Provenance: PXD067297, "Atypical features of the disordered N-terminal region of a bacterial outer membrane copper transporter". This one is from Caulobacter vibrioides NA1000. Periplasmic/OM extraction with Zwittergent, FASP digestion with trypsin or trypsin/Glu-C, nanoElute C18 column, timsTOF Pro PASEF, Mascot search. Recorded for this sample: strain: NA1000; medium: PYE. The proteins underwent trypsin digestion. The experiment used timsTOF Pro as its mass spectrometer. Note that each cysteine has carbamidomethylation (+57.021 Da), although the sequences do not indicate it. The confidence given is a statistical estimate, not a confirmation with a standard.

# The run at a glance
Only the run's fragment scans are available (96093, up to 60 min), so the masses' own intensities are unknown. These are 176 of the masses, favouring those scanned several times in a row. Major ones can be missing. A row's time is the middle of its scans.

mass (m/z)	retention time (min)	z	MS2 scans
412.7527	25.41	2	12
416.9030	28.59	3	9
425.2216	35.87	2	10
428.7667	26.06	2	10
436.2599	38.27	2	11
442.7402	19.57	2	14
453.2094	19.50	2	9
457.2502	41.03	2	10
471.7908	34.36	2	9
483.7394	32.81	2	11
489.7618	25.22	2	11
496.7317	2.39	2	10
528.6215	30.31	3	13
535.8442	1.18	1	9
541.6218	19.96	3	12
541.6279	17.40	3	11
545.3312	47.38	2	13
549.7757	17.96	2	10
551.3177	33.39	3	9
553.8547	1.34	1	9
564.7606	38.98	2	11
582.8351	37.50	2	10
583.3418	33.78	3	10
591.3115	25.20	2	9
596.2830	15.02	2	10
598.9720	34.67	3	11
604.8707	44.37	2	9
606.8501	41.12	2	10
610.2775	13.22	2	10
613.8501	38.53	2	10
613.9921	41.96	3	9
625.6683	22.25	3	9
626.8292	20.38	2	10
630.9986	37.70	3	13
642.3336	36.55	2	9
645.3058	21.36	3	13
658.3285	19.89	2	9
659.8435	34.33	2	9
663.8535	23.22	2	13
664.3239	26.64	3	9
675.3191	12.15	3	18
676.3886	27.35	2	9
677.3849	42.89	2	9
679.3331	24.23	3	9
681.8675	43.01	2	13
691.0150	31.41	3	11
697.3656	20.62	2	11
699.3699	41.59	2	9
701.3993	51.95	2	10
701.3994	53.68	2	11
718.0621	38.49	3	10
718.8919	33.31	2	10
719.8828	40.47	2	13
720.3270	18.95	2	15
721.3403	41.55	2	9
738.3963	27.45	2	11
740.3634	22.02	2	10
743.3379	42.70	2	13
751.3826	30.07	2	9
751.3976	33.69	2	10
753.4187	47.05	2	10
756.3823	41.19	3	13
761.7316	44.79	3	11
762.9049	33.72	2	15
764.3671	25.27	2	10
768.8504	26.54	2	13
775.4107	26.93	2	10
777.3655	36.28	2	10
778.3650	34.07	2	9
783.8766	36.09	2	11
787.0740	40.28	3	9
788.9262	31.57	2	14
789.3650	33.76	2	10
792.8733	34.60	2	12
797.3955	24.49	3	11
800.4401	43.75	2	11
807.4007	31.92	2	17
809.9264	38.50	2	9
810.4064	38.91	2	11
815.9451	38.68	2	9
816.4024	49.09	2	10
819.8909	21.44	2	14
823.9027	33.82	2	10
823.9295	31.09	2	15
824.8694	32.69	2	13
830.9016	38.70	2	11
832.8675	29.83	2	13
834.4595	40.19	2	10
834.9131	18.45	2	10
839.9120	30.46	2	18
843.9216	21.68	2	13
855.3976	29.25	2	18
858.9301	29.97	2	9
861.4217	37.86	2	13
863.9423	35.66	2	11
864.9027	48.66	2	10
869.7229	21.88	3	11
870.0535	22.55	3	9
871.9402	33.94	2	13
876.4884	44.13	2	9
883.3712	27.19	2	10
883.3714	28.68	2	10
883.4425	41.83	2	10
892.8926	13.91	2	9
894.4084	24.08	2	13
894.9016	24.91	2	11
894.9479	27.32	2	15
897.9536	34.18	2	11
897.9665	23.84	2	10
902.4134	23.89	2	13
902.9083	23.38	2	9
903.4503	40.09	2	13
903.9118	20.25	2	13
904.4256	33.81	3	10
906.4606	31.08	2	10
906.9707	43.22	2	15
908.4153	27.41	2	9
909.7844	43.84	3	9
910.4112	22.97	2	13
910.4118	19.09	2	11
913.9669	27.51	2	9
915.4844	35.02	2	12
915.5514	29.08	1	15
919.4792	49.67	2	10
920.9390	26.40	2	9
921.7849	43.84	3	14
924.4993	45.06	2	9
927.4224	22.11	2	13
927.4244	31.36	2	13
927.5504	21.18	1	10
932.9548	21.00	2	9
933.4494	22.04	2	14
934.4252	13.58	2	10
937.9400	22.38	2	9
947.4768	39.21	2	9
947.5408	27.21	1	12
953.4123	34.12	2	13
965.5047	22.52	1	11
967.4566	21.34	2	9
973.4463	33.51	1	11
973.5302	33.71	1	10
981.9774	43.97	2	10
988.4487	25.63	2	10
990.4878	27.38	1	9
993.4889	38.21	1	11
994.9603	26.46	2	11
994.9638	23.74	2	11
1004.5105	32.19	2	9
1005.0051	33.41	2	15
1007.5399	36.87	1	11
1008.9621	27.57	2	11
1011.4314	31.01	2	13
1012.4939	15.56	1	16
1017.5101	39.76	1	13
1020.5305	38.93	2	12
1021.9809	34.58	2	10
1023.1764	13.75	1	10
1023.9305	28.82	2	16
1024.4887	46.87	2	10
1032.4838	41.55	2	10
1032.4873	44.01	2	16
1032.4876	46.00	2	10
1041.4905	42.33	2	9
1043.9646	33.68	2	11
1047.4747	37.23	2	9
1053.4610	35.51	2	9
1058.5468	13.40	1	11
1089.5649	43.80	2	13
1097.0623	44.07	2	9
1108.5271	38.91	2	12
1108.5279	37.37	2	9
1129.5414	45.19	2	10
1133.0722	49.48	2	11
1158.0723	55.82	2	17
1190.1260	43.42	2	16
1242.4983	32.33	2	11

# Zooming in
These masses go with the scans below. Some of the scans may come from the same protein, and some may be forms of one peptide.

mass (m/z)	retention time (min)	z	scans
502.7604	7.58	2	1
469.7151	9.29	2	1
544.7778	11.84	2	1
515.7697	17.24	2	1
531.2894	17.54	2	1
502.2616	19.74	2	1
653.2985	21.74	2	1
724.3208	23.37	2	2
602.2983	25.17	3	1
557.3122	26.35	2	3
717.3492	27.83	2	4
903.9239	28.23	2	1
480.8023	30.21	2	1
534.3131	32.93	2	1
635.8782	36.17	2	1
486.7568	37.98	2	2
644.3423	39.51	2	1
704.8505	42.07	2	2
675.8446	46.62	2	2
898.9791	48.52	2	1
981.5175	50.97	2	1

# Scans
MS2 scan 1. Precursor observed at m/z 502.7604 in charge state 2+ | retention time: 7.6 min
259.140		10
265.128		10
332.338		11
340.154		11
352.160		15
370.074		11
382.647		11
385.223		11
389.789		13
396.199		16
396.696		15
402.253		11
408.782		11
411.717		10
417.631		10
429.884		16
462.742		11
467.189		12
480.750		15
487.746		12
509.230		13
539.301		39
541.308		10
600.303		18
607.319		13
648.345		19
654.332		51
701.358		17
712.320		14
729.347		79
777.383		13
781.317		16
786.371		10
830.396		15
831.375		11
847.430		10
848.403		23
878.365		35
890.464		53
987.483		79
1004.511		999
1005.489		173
Candidates:
1. RAEVSGETR | 90%
Peak labels:
259.140,y2-NH3
340.154,b3-NH3
600.303,b6
712.320,b7-NH3
729.347,b7
830.396,b8
831.375,y8-NH3
848.403,y8
1004.511,precursor
Likely also present: DVHDHVQR [z=2] - b3 352.160, b4 467.189, y4 539.301, y5 654.332

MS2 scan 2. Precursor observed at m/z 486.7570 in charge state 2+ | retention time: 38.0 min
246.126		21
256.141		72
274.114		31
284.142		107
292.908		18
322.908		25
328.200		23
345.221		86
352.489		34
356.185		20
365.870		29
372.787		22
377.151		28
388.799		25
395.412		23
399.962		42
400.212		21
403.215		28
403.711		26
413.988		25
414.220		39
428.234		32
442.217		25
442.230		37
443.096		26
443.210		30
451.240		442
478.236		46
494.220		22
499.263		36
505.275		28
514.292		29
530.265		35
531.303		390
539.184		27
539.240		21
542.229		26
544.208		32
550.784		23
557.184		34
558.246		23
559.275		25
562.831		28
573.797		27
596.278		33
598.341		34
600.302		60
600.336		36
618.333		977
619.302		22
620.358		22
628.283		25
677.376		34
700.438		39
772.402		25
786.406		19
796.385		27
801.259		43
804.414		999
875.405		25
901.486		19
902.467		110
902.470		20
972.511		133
Candidates:
1. APWSWVAR | 99%
Peak labels:
328.200,y3-NH3
345.221,y3
442.217,b4
442.230,y7-H2O++
451.240,y7++
478.236,precursor-NH3++
531.303,y4
600.336,y5-H2O
618.333,y5
628.283,b5
786.406,y6-H2O
804.414,y6
901.486,y7

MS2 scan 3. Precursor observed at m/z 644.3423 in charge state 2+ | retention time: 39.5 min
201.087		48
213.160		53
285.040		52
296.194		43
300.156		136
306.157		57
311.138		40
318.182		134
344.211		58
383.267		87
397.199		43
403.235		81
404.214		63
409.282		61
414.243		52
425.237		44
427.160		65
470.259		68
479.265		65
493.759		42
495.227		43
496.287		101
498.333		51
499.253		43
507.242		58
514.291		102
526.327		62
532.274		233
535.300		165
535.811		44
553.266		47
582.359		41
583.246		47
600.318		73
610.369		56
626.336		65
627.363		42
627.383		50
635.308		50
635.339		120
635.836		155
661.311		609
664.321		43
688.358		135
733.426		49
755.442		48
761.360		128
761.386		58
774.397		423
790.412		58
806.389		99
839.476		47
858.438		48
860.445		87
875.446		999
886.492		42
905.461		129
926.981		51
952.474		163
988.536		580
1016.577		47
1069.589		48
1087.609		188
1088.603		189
Candidates:
1. AEVLTLEELDR | 99%
Peak labels:
201.087,b2
213.160,VL internal
300.156,b3
403.235,y3
514.291,b5
532.274,y4
535.300,y9-H2O++
600.318,y10-NH3++
627.363,b6
635.339,precursor-H2O++
635.836,precursor-NH3++
661.311,y5
774.397,y6
875.446,y7
988.536,y8
1069.589,y9-H2O
1087.609,y9
1088.603,y9 isotope
Likely also present: IGVLVAVESTGDK [z=2] - b4 383.267, y5 507.242, y8 806.389, y9 905.461

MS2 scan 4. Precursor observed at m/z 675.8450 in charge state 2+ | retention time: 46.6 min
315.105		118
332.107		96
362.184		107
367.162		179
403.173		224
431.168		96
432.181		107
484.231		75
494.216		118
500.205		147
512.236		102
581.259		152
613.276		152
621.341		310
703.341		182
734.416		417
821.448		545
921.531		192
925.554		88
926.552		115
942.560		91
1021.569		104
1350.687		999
Candidates: no confident match

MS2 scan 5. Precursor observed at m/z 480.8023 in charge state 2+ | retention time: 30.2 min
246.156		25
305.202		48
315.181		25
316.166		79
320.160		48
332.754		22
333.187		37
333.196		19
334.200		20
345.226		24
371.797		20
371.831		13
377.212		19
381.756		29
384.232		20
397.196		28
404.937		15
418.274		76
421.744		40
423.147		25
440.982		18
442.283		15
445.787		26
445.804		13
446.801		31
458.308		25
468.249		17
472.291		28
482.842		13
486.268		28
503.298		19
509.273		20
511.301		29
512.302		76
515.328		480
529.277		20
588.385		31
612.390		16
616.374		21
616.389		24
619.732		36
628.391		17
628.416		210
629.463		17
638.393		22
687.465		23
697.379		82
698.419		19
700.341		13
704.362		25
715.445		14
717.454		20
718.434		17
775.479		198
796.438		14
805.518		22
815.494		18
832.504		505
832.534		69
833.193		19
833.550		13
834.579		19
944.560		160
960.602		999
Candidates:
1. KGFIGLVAR | 99%
Peak labels:
246.156,y2
305.202,a3
315.181,b3-H2O
316.166,b3-NH3
333.196,b3
345.226,y3
458.308,y4
472.291,precursor-NH3++
486.268,b5-NH3
503.298,b5
515.328,y5
588.385,a6
616.389,b6
628.416,y6
698.419,b7-NH3
715.445,b7
775.479,y7
832.504,y8
960.602,precursor

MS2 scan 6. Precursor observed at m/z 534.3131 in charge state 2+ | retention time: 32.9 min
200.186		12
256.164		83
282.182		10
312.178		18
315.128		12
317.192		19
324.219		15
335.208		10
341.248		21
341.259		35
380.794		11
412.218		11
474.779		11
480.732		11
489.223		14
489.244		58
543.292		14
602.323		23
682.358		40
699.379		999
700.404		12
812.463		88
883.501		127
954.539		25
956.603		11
Candidates:
1. IAAIPLGDAAR | 99%
Peak labels:
256.164,b3
282.182,AIP internal
315.128,GDAA internal
317.192,y3
489.244,y5
602.323,y6
682.358,y7-NH3
699.379,y7
812.463,y8
883.501,y9
954.539,y10

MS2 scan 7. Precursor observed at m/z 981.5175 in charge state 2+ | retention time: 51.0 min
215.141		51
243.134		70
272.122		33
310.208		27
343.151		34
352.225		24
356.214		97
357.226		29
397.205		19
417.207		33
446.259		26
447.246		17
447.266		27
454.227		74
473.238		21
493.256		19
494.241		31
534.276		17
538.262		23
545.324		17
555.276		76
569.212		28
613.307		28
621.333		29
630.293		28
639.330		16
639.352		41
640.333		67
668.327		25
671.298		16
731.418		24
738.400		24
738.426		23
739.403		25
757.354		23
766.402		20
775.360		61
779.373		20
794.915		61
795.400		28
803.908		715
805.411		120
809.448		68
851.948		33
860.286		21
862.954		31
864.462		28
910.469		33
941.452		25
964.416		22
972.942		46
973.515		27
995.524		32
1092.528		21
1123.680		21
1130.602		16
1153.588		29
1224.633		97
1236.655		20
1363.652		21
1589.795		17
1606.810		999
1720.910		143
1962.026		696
Candidates:
1. ELLPGEVATGYTWVGELK | 99%
Peak labels:
215.141,a2
243.134,b2
356.214,b3
397.205,LPGE internal
446.259,y4
454.227,PGEVA internal
545.324,y5
555.276,PGEVAT internal
621.333,b6-H2O
639.330,b6
731.418,y6
738.400,b7
794.915,y15-H2O++
795.400,y15-NH3++
803.908,y15++
809.448,b8
851.948,y16-NH3++
995.524,y8
1153.588,y10
1224.633,y11
1589.795,y15-NH3
1606.810,y15
1962.026,precursor

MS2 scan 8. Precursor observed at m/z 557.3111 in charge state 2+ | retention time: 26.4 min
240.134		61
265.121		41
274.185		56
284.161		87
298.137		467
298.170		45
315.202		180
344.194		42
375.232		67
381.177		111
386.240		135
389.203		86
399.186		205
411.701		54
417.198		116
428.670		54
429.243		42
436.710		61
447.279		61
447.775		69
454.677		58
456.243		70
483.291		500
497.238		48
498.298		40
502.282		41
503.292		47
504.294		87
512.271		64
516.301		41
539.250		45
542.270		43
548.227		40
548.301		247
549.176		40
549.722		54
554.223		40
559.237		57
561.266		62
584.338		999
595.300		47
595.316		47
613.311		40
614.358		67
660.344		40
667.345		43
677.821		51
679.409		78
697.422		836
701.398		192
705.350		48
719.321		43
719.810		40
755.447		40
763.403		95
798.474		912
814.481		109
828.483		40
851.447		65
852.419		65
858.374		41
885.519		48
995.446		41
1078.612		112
Candidates:
1. DSLTITPAPAK | 99%
Peak labels:
240.134,APA internal
284.161,y6-NH3++
298.137,b3-H2O
315.202,y3
386.240,y4
389.203,a4
399.186,b4-H2O
417.198,b4
447.279,y9-H2O++
483.291,y5
512.271,b5-H2O
548.301,precursor-H2O++
584.338,y6
679.409,y7-H2O
697.422,y7
798.474,y8

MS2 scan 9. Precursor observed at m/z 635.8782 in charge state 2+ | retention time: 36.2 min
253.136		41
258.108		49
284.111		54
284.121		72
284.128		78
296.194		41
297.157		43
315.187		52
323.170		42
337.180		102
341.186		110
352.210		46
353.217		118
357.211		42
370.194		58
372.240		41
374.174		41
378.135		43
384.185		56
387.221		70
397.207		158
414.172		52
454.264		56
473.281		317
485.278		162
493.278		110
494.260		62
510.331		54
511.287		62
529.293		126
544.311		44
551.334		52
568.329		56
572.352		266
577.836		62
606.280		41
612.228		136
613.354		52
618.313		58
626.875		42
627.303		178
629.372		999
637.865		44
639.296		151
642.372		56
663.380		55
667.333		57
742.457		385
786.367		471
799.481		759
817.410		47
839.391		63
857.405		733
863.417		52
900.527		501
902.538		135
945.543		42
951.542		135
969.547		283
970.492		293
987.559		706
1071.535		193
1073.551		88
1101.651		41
Candidates:
1. VALSTGLGVGQIR | 99%
Peak labels:
315.187,y6++
353.217,b4-H2O
454.264,b5-H2O
473.281,y4
485.278,y10-H2O++
511.287,b6-H2O
529.293,b6
572.352,y5
577.836,y12-NH3++
626.875,precursor-H2O++
629.372,y6
642.372,b7
742.457,y7
799.481,y8
900.527,y9
969.547,y10-H2O
987.559,y10
Likely also present: AETIAFDDYVK [z=2] - y5 639.296, y6 786.367, y7 857.405, y8 970.492, y9 1071.535

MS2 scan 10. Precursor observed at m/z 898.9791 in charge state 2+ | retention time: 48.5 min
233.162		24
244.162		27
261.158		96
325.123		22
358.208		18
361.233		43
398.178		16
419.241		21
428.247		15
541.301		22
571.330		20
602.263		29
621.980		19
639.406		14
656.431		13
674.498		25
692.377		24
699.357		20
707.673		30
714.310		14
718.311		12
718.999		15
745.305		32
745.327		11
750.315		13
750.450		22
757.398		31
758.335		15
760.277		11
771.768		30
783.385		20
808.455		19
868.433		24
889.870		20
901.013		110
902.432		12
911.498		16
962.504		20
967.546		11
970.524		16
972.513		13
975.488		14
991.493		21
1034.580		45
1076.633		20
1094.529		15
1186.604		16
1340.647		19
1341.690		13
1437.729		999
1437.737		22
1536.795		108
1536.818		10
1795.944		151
Candidates:
1. LFVPPSDAYTLTFTPK | 90%
Peak labels:
233.162,a2
244.162,y2
261.158,b2
970.524,y8
1186.604,b11-H2O
1340.647,y12
1437.729,y13
1536.795,y14

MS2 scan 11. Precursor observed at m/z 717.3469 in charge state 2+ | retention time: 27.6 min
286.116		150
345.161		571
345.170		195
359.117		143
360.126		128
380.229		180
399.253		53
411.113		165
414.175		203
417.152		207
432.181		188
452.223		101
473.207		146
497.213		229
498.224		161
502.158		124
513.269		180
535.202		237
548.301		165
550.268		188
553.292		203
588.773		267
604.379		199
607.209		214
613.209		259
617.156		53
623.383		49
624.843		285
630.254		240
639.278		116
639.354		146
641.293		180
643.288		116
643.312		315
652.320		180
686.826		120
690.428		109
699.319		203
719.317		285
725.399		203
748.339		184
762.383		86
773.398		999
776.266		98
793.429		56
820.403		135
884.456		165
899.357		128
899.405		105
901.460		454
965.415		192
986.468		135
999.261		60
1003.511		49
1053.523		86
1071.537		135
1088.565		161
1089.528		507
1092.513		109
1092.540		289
Candidates:
1. NMVSTQPELVCR | 90%
Peak labels:
345.161,b3
414.175,b4-H2O
643.288,b6-H2O
773.398,y6
901.460,y7
1071.537,y9-H2O
1089.528,y9

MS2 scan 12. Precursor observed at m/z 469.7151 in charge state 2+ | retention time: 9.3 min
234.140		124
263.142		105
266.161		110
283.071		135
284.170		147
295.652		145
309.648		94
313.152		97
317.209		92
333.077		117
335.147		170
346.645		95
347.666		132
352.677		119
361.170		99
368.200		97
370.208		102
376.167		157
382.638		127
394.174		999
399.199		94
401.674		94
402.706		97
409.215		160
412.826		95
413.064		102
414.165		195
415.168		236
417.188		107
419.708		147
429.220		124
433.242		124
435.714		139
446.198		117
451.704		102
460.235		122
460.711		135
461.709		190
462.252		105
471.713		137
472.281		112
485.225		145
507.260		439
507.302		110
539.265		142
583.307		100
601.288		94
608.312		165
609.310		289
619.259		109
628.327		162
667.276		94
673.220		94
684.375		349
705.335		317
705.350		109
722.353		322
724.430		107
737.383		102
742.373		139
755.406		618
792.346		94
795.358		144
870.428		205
Candidates:
1. ESNTLCSK | 99%
Peak labels:
295.652,y5-H2O++
352.677,y6-H2O++
376.167,y3-H2O
394.174,y3
414.165,b4-H2O
460.711,precursor-H2O++
507.260,y4
608.312,y5
705.335,y6-NH3
722.353,y6
792.346,y7-NH3

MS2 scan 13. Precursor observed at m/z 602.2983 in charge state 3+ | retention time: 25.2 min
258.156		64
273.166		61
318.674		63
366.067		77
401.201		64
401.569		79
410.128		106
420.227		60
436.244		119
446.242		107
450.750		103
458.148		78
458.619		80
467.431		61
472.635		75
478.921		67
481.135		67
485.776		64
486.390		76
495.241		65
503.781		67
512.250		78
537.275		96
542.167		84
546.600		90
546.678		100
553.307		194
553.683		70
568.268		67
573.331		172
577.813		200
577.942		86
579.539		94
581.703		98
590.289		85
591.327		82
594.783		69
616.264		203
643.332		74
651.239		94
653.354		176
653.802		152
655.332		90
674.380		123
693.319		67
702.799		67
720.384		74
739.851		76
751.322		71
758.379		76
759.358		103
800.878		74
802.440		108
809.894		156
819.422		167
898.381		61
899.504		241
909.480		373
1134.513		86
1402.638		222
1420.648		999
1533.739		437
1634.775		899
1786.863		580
Candidates: none found

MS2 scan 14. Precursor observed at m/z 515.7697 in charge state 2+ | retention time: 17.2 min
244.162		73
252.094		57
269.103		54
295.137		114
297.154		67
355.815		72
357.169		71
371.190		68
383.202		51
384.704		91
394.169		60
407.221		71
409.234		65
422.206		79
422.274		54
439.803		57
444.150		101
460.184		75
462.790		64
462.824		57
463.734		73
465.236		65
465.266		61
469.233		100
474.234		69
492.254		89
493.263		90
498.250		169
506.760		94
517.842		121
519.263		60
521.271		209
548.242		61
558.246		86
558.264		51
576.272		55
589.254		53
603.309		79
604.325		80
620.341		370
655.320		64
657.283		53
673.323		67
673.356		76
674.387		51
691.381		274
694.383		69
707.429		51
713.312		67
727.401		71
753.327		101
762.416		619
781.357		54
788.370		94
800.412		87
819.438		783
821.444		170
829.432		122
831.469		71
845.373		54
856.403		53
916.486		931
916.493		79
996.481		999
Candidates:
1. NPGAAVNYPK | 99%
Peak labels:
244.162,y2
252.094,b3-NH3
297.154,PGAA internal
394.169,b5-NH3
407.221,y3
474.234,VNYP internal
492.254,b6-H2O
506.760,precursor-H2O++
521.271,y4
603.309,y5-NH3
620.341,y5
691.381,y6
762.416,y7
819.438,y8
916.486,y9

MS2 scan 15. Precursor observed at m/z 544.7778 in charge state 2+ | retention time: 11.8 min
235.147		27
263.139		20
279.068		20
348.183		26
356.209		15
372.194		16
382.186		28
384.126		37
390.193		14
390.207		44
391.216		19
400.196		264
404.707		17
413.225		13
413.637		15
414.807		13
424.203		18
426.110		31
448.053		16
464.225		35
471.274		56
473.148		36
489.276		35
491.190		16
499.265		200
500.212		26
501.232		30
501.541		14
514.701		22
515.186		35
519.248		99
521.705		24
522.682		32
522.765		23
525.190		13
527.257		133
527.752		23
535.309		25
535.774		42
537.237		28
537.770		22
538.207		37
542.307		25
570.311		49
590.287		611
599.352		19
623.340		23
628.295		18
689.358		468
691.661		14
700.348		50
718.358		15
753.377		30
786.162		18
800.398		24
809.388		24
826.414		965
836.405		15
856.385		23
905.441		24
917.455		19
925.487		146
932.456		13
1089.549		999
Candidates:
1. YVHVAETGGR | 99%
Peak labels:
235.147,a2
263.139,b2
372.194,y4-H2O
382.186,b3-H2O
390.207,y4
400.196,b3
404.707,y8-H2O++
499.265,b4
501.232,y5-H2O
519.248,y5
535.774,precursor-H2O++
542.307,a5
570.311,b5
590.287,y6
689.358,y7
800.398,b7
809.388,y8-NH3
826.414,y8
925.487,y9

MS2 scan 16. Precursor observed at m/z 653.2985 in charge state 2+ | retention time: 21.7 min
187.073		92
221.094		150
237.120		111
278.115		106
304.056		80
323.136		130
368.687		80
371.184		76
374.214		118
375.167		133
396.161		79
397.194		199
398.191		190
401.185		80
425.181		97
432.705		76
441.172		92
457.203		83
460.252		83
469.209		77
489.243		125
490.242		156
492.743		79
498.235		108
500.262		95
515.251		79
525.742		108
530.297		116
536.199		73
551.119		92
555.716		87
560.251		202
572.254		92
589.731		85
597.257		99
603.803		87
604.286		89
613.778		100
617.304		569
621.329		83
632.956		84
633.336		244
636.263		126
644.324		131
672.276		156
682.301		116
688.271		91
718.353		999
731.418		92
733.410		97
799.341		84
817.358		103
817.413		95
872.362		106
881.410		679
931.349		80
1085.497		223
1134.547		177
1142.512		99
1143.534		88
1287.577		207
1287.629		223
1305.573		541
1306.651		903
Candidates:
1. YGGFYTQDQAR | 99%
Peak labels:
221.094,b2
278.115,b3
374.214,y3
425.181,b4
469.209,GFYT internal
489.243,y4
617.304,y5
718.353,y6
799.341,b7-H2O
817.358,b7
881.410,y7
1085.497,y9
1142.512,y10

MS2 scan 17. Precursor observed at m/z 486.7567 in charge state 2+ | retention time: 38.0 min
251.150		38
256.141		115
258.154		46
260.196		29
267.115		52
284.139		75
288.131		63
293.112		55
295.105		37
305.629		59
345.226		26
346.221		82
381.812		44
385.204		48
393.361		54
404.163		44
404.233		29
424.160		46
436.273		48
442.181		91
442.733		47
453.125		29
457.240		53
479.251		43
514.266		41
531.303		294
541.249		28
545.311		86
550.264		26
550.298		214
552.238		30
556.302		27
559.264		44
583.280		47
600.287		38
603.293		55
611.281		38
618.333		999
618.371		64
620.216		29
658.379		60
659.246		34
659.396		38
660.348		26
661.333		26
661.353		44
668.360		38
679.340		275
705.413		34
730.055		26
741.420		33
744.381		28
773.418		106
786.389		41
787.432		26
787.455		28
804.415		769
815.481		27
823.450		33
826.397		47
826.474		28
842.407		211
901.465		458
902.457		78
Same precursor as scan 2 and at about the same time. Shared peaks include scan 2's y3, y4, y5 and y6.
Candidates:
1. APWSWVAR | 99%
Peak labels:
284.139,PW internal
345.226,y3
531.303,y4
559.264,WSWV internal
618.333,y5
804.415,y6
901.465,y7

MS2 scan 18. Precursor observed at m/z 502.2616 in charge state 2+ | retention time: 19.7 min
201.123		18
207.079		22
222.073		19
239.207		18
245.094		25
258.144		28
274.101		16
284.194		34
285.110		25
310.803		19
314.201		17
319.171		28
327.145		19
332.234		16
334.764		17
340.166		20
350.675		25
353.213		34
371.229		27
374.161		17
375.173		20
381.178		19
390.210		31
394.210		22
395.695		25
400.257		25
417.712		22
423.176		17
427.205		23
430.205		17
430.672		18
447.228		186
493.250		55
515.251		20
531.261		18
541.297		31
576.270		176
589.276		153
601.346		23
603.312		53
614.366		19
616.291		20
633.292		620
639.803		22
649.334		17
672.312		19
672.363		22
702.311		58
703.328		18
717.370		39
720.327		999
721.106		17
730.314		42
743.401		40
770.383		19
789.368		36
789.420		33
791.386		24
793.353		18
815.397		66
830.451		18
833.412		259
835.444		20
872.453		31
Candidates:
1. GLLSGEGASGR | 99%
Peak labels:
201.123,LS internal
258.144,LSG internal
274.101,SGE internal
284.194,b3
319.171,y3
353.213,b4-H2O
371.229,b4
390.210,y4
430.205,y5-NH3
447.228,y5
493.250,precursor-H2O++
576.270,y6
633.292,y7
702.311,y8-H2O
720.327,y8
815.397,y9-H2O
833.412,y9

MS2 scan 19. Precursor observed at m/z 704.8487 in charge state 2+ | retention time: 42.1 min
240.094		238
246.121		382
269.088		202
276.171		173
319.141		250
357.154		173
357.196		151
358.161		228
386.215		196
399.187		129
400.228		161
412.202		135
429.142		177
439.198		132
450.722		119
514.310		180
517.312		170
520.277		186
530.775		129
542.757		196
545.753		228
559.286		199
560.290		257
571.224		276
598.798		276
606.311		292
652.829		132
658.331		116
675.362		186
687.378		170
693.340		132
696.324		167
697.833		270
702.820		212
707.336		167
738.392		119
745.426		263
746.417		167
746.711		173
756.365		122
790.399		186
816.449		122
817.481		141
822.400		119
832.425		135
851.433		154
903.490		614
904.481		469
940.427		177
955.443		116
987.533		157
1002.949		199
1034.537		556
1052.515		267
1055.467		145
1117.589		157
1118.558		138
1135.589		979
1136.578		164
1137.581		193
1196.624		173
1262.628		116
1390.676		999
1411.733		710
Candidates:
1. SWTMSADLLQTR | 99%
Peak labels:
246.121,a2
276.171,y2
357.154,b3-H2O
386.215,y3-H2O
400.228,y7-NH3++
517.312,y4
559.286,y10-H2O++
652.829,y11-NH3++
745.426,y6
816.449,y7
903.490,y8
1034.537,y9
1117.589,y10-H2O
1118.558,y10-NH3
1135.589,y10

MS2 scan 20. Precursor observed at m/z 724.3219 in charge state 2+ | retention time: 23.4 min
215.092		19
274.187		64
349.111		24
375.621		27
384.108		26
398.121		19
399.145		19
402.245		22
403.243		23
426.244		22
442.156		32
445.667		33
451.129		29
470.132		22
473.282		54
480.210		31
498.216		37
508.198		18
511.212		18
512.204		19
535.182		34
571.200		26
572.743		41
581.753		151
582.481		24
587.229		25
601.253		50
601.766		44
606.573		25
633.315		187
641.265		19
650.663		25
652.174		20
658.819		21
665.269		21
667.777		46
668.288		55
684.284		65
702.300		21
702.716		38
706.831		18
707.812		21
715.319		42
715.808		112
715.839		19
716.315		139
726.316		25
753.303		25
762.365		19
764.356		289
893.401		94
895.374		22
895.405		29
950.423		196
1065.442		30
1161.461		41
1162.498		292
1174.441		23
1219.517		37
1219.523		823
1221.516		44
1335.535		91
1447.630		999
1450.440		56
Candidates:
1. IDGPDGEMCAQVR | 99%
Peak labels:
274.187,y2
402.245,y3
473.282,y4
480.210,b5-H2O
498.216,b5
572.743,y10-H2O++
581.753,y10++
601.253,y11-H2O++
633.315,y5
667.777,y12++
684.284,b7
715.319,precursor-H2O++
715.808,precursor-NH3++
716.315,precursor-NH3++ isotope
764.356,y6
893.401,y7
950.423,y8
1065.442,y9
1162.498,y10
1174.441,b11
1219.517,y11
1447.630,precursor

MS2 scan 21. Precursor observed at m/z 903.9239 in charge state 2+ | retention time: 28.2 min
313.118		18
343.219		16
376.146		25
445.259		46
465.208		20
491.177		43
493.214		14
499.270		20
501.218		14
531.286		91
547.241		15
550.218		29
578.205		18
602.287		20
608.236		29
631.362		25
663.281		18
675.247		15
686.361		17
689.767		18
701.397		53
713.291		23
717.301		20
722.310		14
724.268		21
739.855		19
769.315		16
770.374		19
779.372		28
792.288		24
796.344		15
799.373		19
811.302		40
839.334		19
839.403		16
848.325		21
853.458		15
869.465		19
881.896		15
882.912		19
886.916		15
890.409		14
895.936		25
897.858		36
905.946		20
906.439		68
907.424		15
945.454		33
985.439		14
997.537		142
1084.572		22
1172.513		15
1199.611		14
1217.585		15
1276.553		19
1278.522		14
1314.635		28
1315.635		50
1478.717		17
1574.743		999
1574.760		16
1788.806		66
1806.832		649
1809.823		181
Candidates:
1. MTPYDDSPAQAVSTAPR | 90%
Peak labels:
491.177,PYDD internal
493.214,b4
499.270,y10++
531.286,y5
578.205,PYDDS internal
608.236,b5
701.397,y7
779.372,y15-NH3++
792.288,b7-H2O
997.537,y10
1084.572,y11
1199.611,y12
1276.553,b12
1314.635,y13
1574.743,y15
1806.832,precursor

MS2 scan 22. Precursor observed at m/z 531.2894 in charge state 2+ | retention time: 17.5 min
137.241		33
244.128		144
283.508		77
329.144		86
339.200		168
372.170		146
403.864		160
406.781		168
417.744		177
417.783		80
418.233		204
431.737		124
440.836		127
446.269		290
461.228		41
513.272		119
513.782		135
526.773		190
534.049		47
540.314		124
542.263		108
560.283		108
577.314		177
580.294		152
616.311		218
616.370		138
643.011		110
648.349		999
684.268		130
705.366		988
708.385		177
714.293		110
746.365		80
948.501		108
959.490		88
Candidates:
1. LDKGAMLSAR | 99%
Peak labels:
244.128,DK internal
339.200,b3-H2O
446.269,y4
560.283,y5-NH3
577.314,y5
616.311,b6
648.349,y6
705.366,y7
948.501,y9

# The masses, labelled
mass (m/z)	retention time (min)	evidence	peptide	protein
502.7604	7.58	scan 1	RAEVSGETR	YicC-family protein (A0A0H3C858)
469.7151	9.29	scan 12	ESNTLCSK	YicC-family protein (A0A0H3C858)
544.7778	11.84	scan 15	YVHVAETGGR	moaA
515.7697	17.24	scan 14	NPGAAVNYPK	beta-N-acetylhexosaminidase (A0A0H3C3S4)
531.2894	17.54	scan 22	LDKGAMLSAR	beta-N-acetylhexosaminidase (A0A0H3C3S4)
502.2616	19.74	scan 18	GLLSGEGASGR	YicC-family protein (A0A0H3C858)
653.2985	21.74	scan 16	YGGFYTQDQAR	beta-N-acetylhexosaminidase (A0A0H3C3S4)
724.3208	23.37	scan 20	IDGPDGEMCAQVR	Thioesterase (A0A0H3CAX7)
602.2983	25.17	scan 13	not assigned	-
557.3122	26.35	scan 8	DSLTITPAPAK	beta-N-acetylhexosaminidase (A0A0H3C3S4)
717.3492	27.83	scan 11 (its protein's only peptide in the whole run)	NMVSTQPELVCR	LysR-family transcriptional regulator (A0A0H3C926) (rests on one peptide)
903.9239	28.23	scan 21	MTPYDDSPAQAVSTAPR	moaA
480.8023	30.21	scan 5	KGFIGLVAR	moaA
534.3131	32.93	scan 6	IAAIPLGDAAR	beta-N-acetylhexosaminidase (A0A0H3C3S4)
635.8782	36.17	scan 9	VALSTGLGVGQIR	beta-N-acetylhexosaminidase (A0A0H3C3S4)
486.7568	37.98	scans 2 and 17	APWSWVAR	Thioesterase (A0A0H3CAX7)
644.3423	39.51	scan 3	AEVLTLEELDR	moaA
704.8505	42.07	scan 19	SWTMSADLLQTR	beta-N-acetylhexosaminidase (A0A0H3C3S4)
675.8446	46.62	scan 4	not assigned	-
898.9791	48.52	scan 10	LFVPPSDAYTLTFTPK	Thioesterase (A0A0H3CAX7)
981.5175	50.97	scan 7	ELLPGEVATGYTWVGELK	Thioesterase (A0A0H3CAX7)

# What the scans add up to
- Scans 1, 12 and 18: 3 peptides of YicC-family protein (CCNA_01752, A0A0H3C858). These scans cover residues 71-79, 236-246 and 258-265 of its 293 residues.
- Scans 2, 7, 10, 17 and 20: 4 peptides of Thioesterase (CCNA_02592, A0A0H3CAX7). These scans cover residues 4-19, 56-63, 72-89 and 99-111 of its 139 residues.
- Scans 3, 5, 15 and 21: 4 peptides of GTP 3',8-cyclase (moaA, Q9AC48). These scans cover residues 1-17, 60-70, 94-102 and 254-263 of its 349 residues.
- Scans 6, 8, 9, 14, 16, 19 and 22: 7 peptides of beta-N-acetylhexosaminidase (CCNA_00456, A0A0H3C3S4). These scans cover residues 27-37, 220-240, 542-554, 597-608, 654-663 and 703-713 of its 757 residues.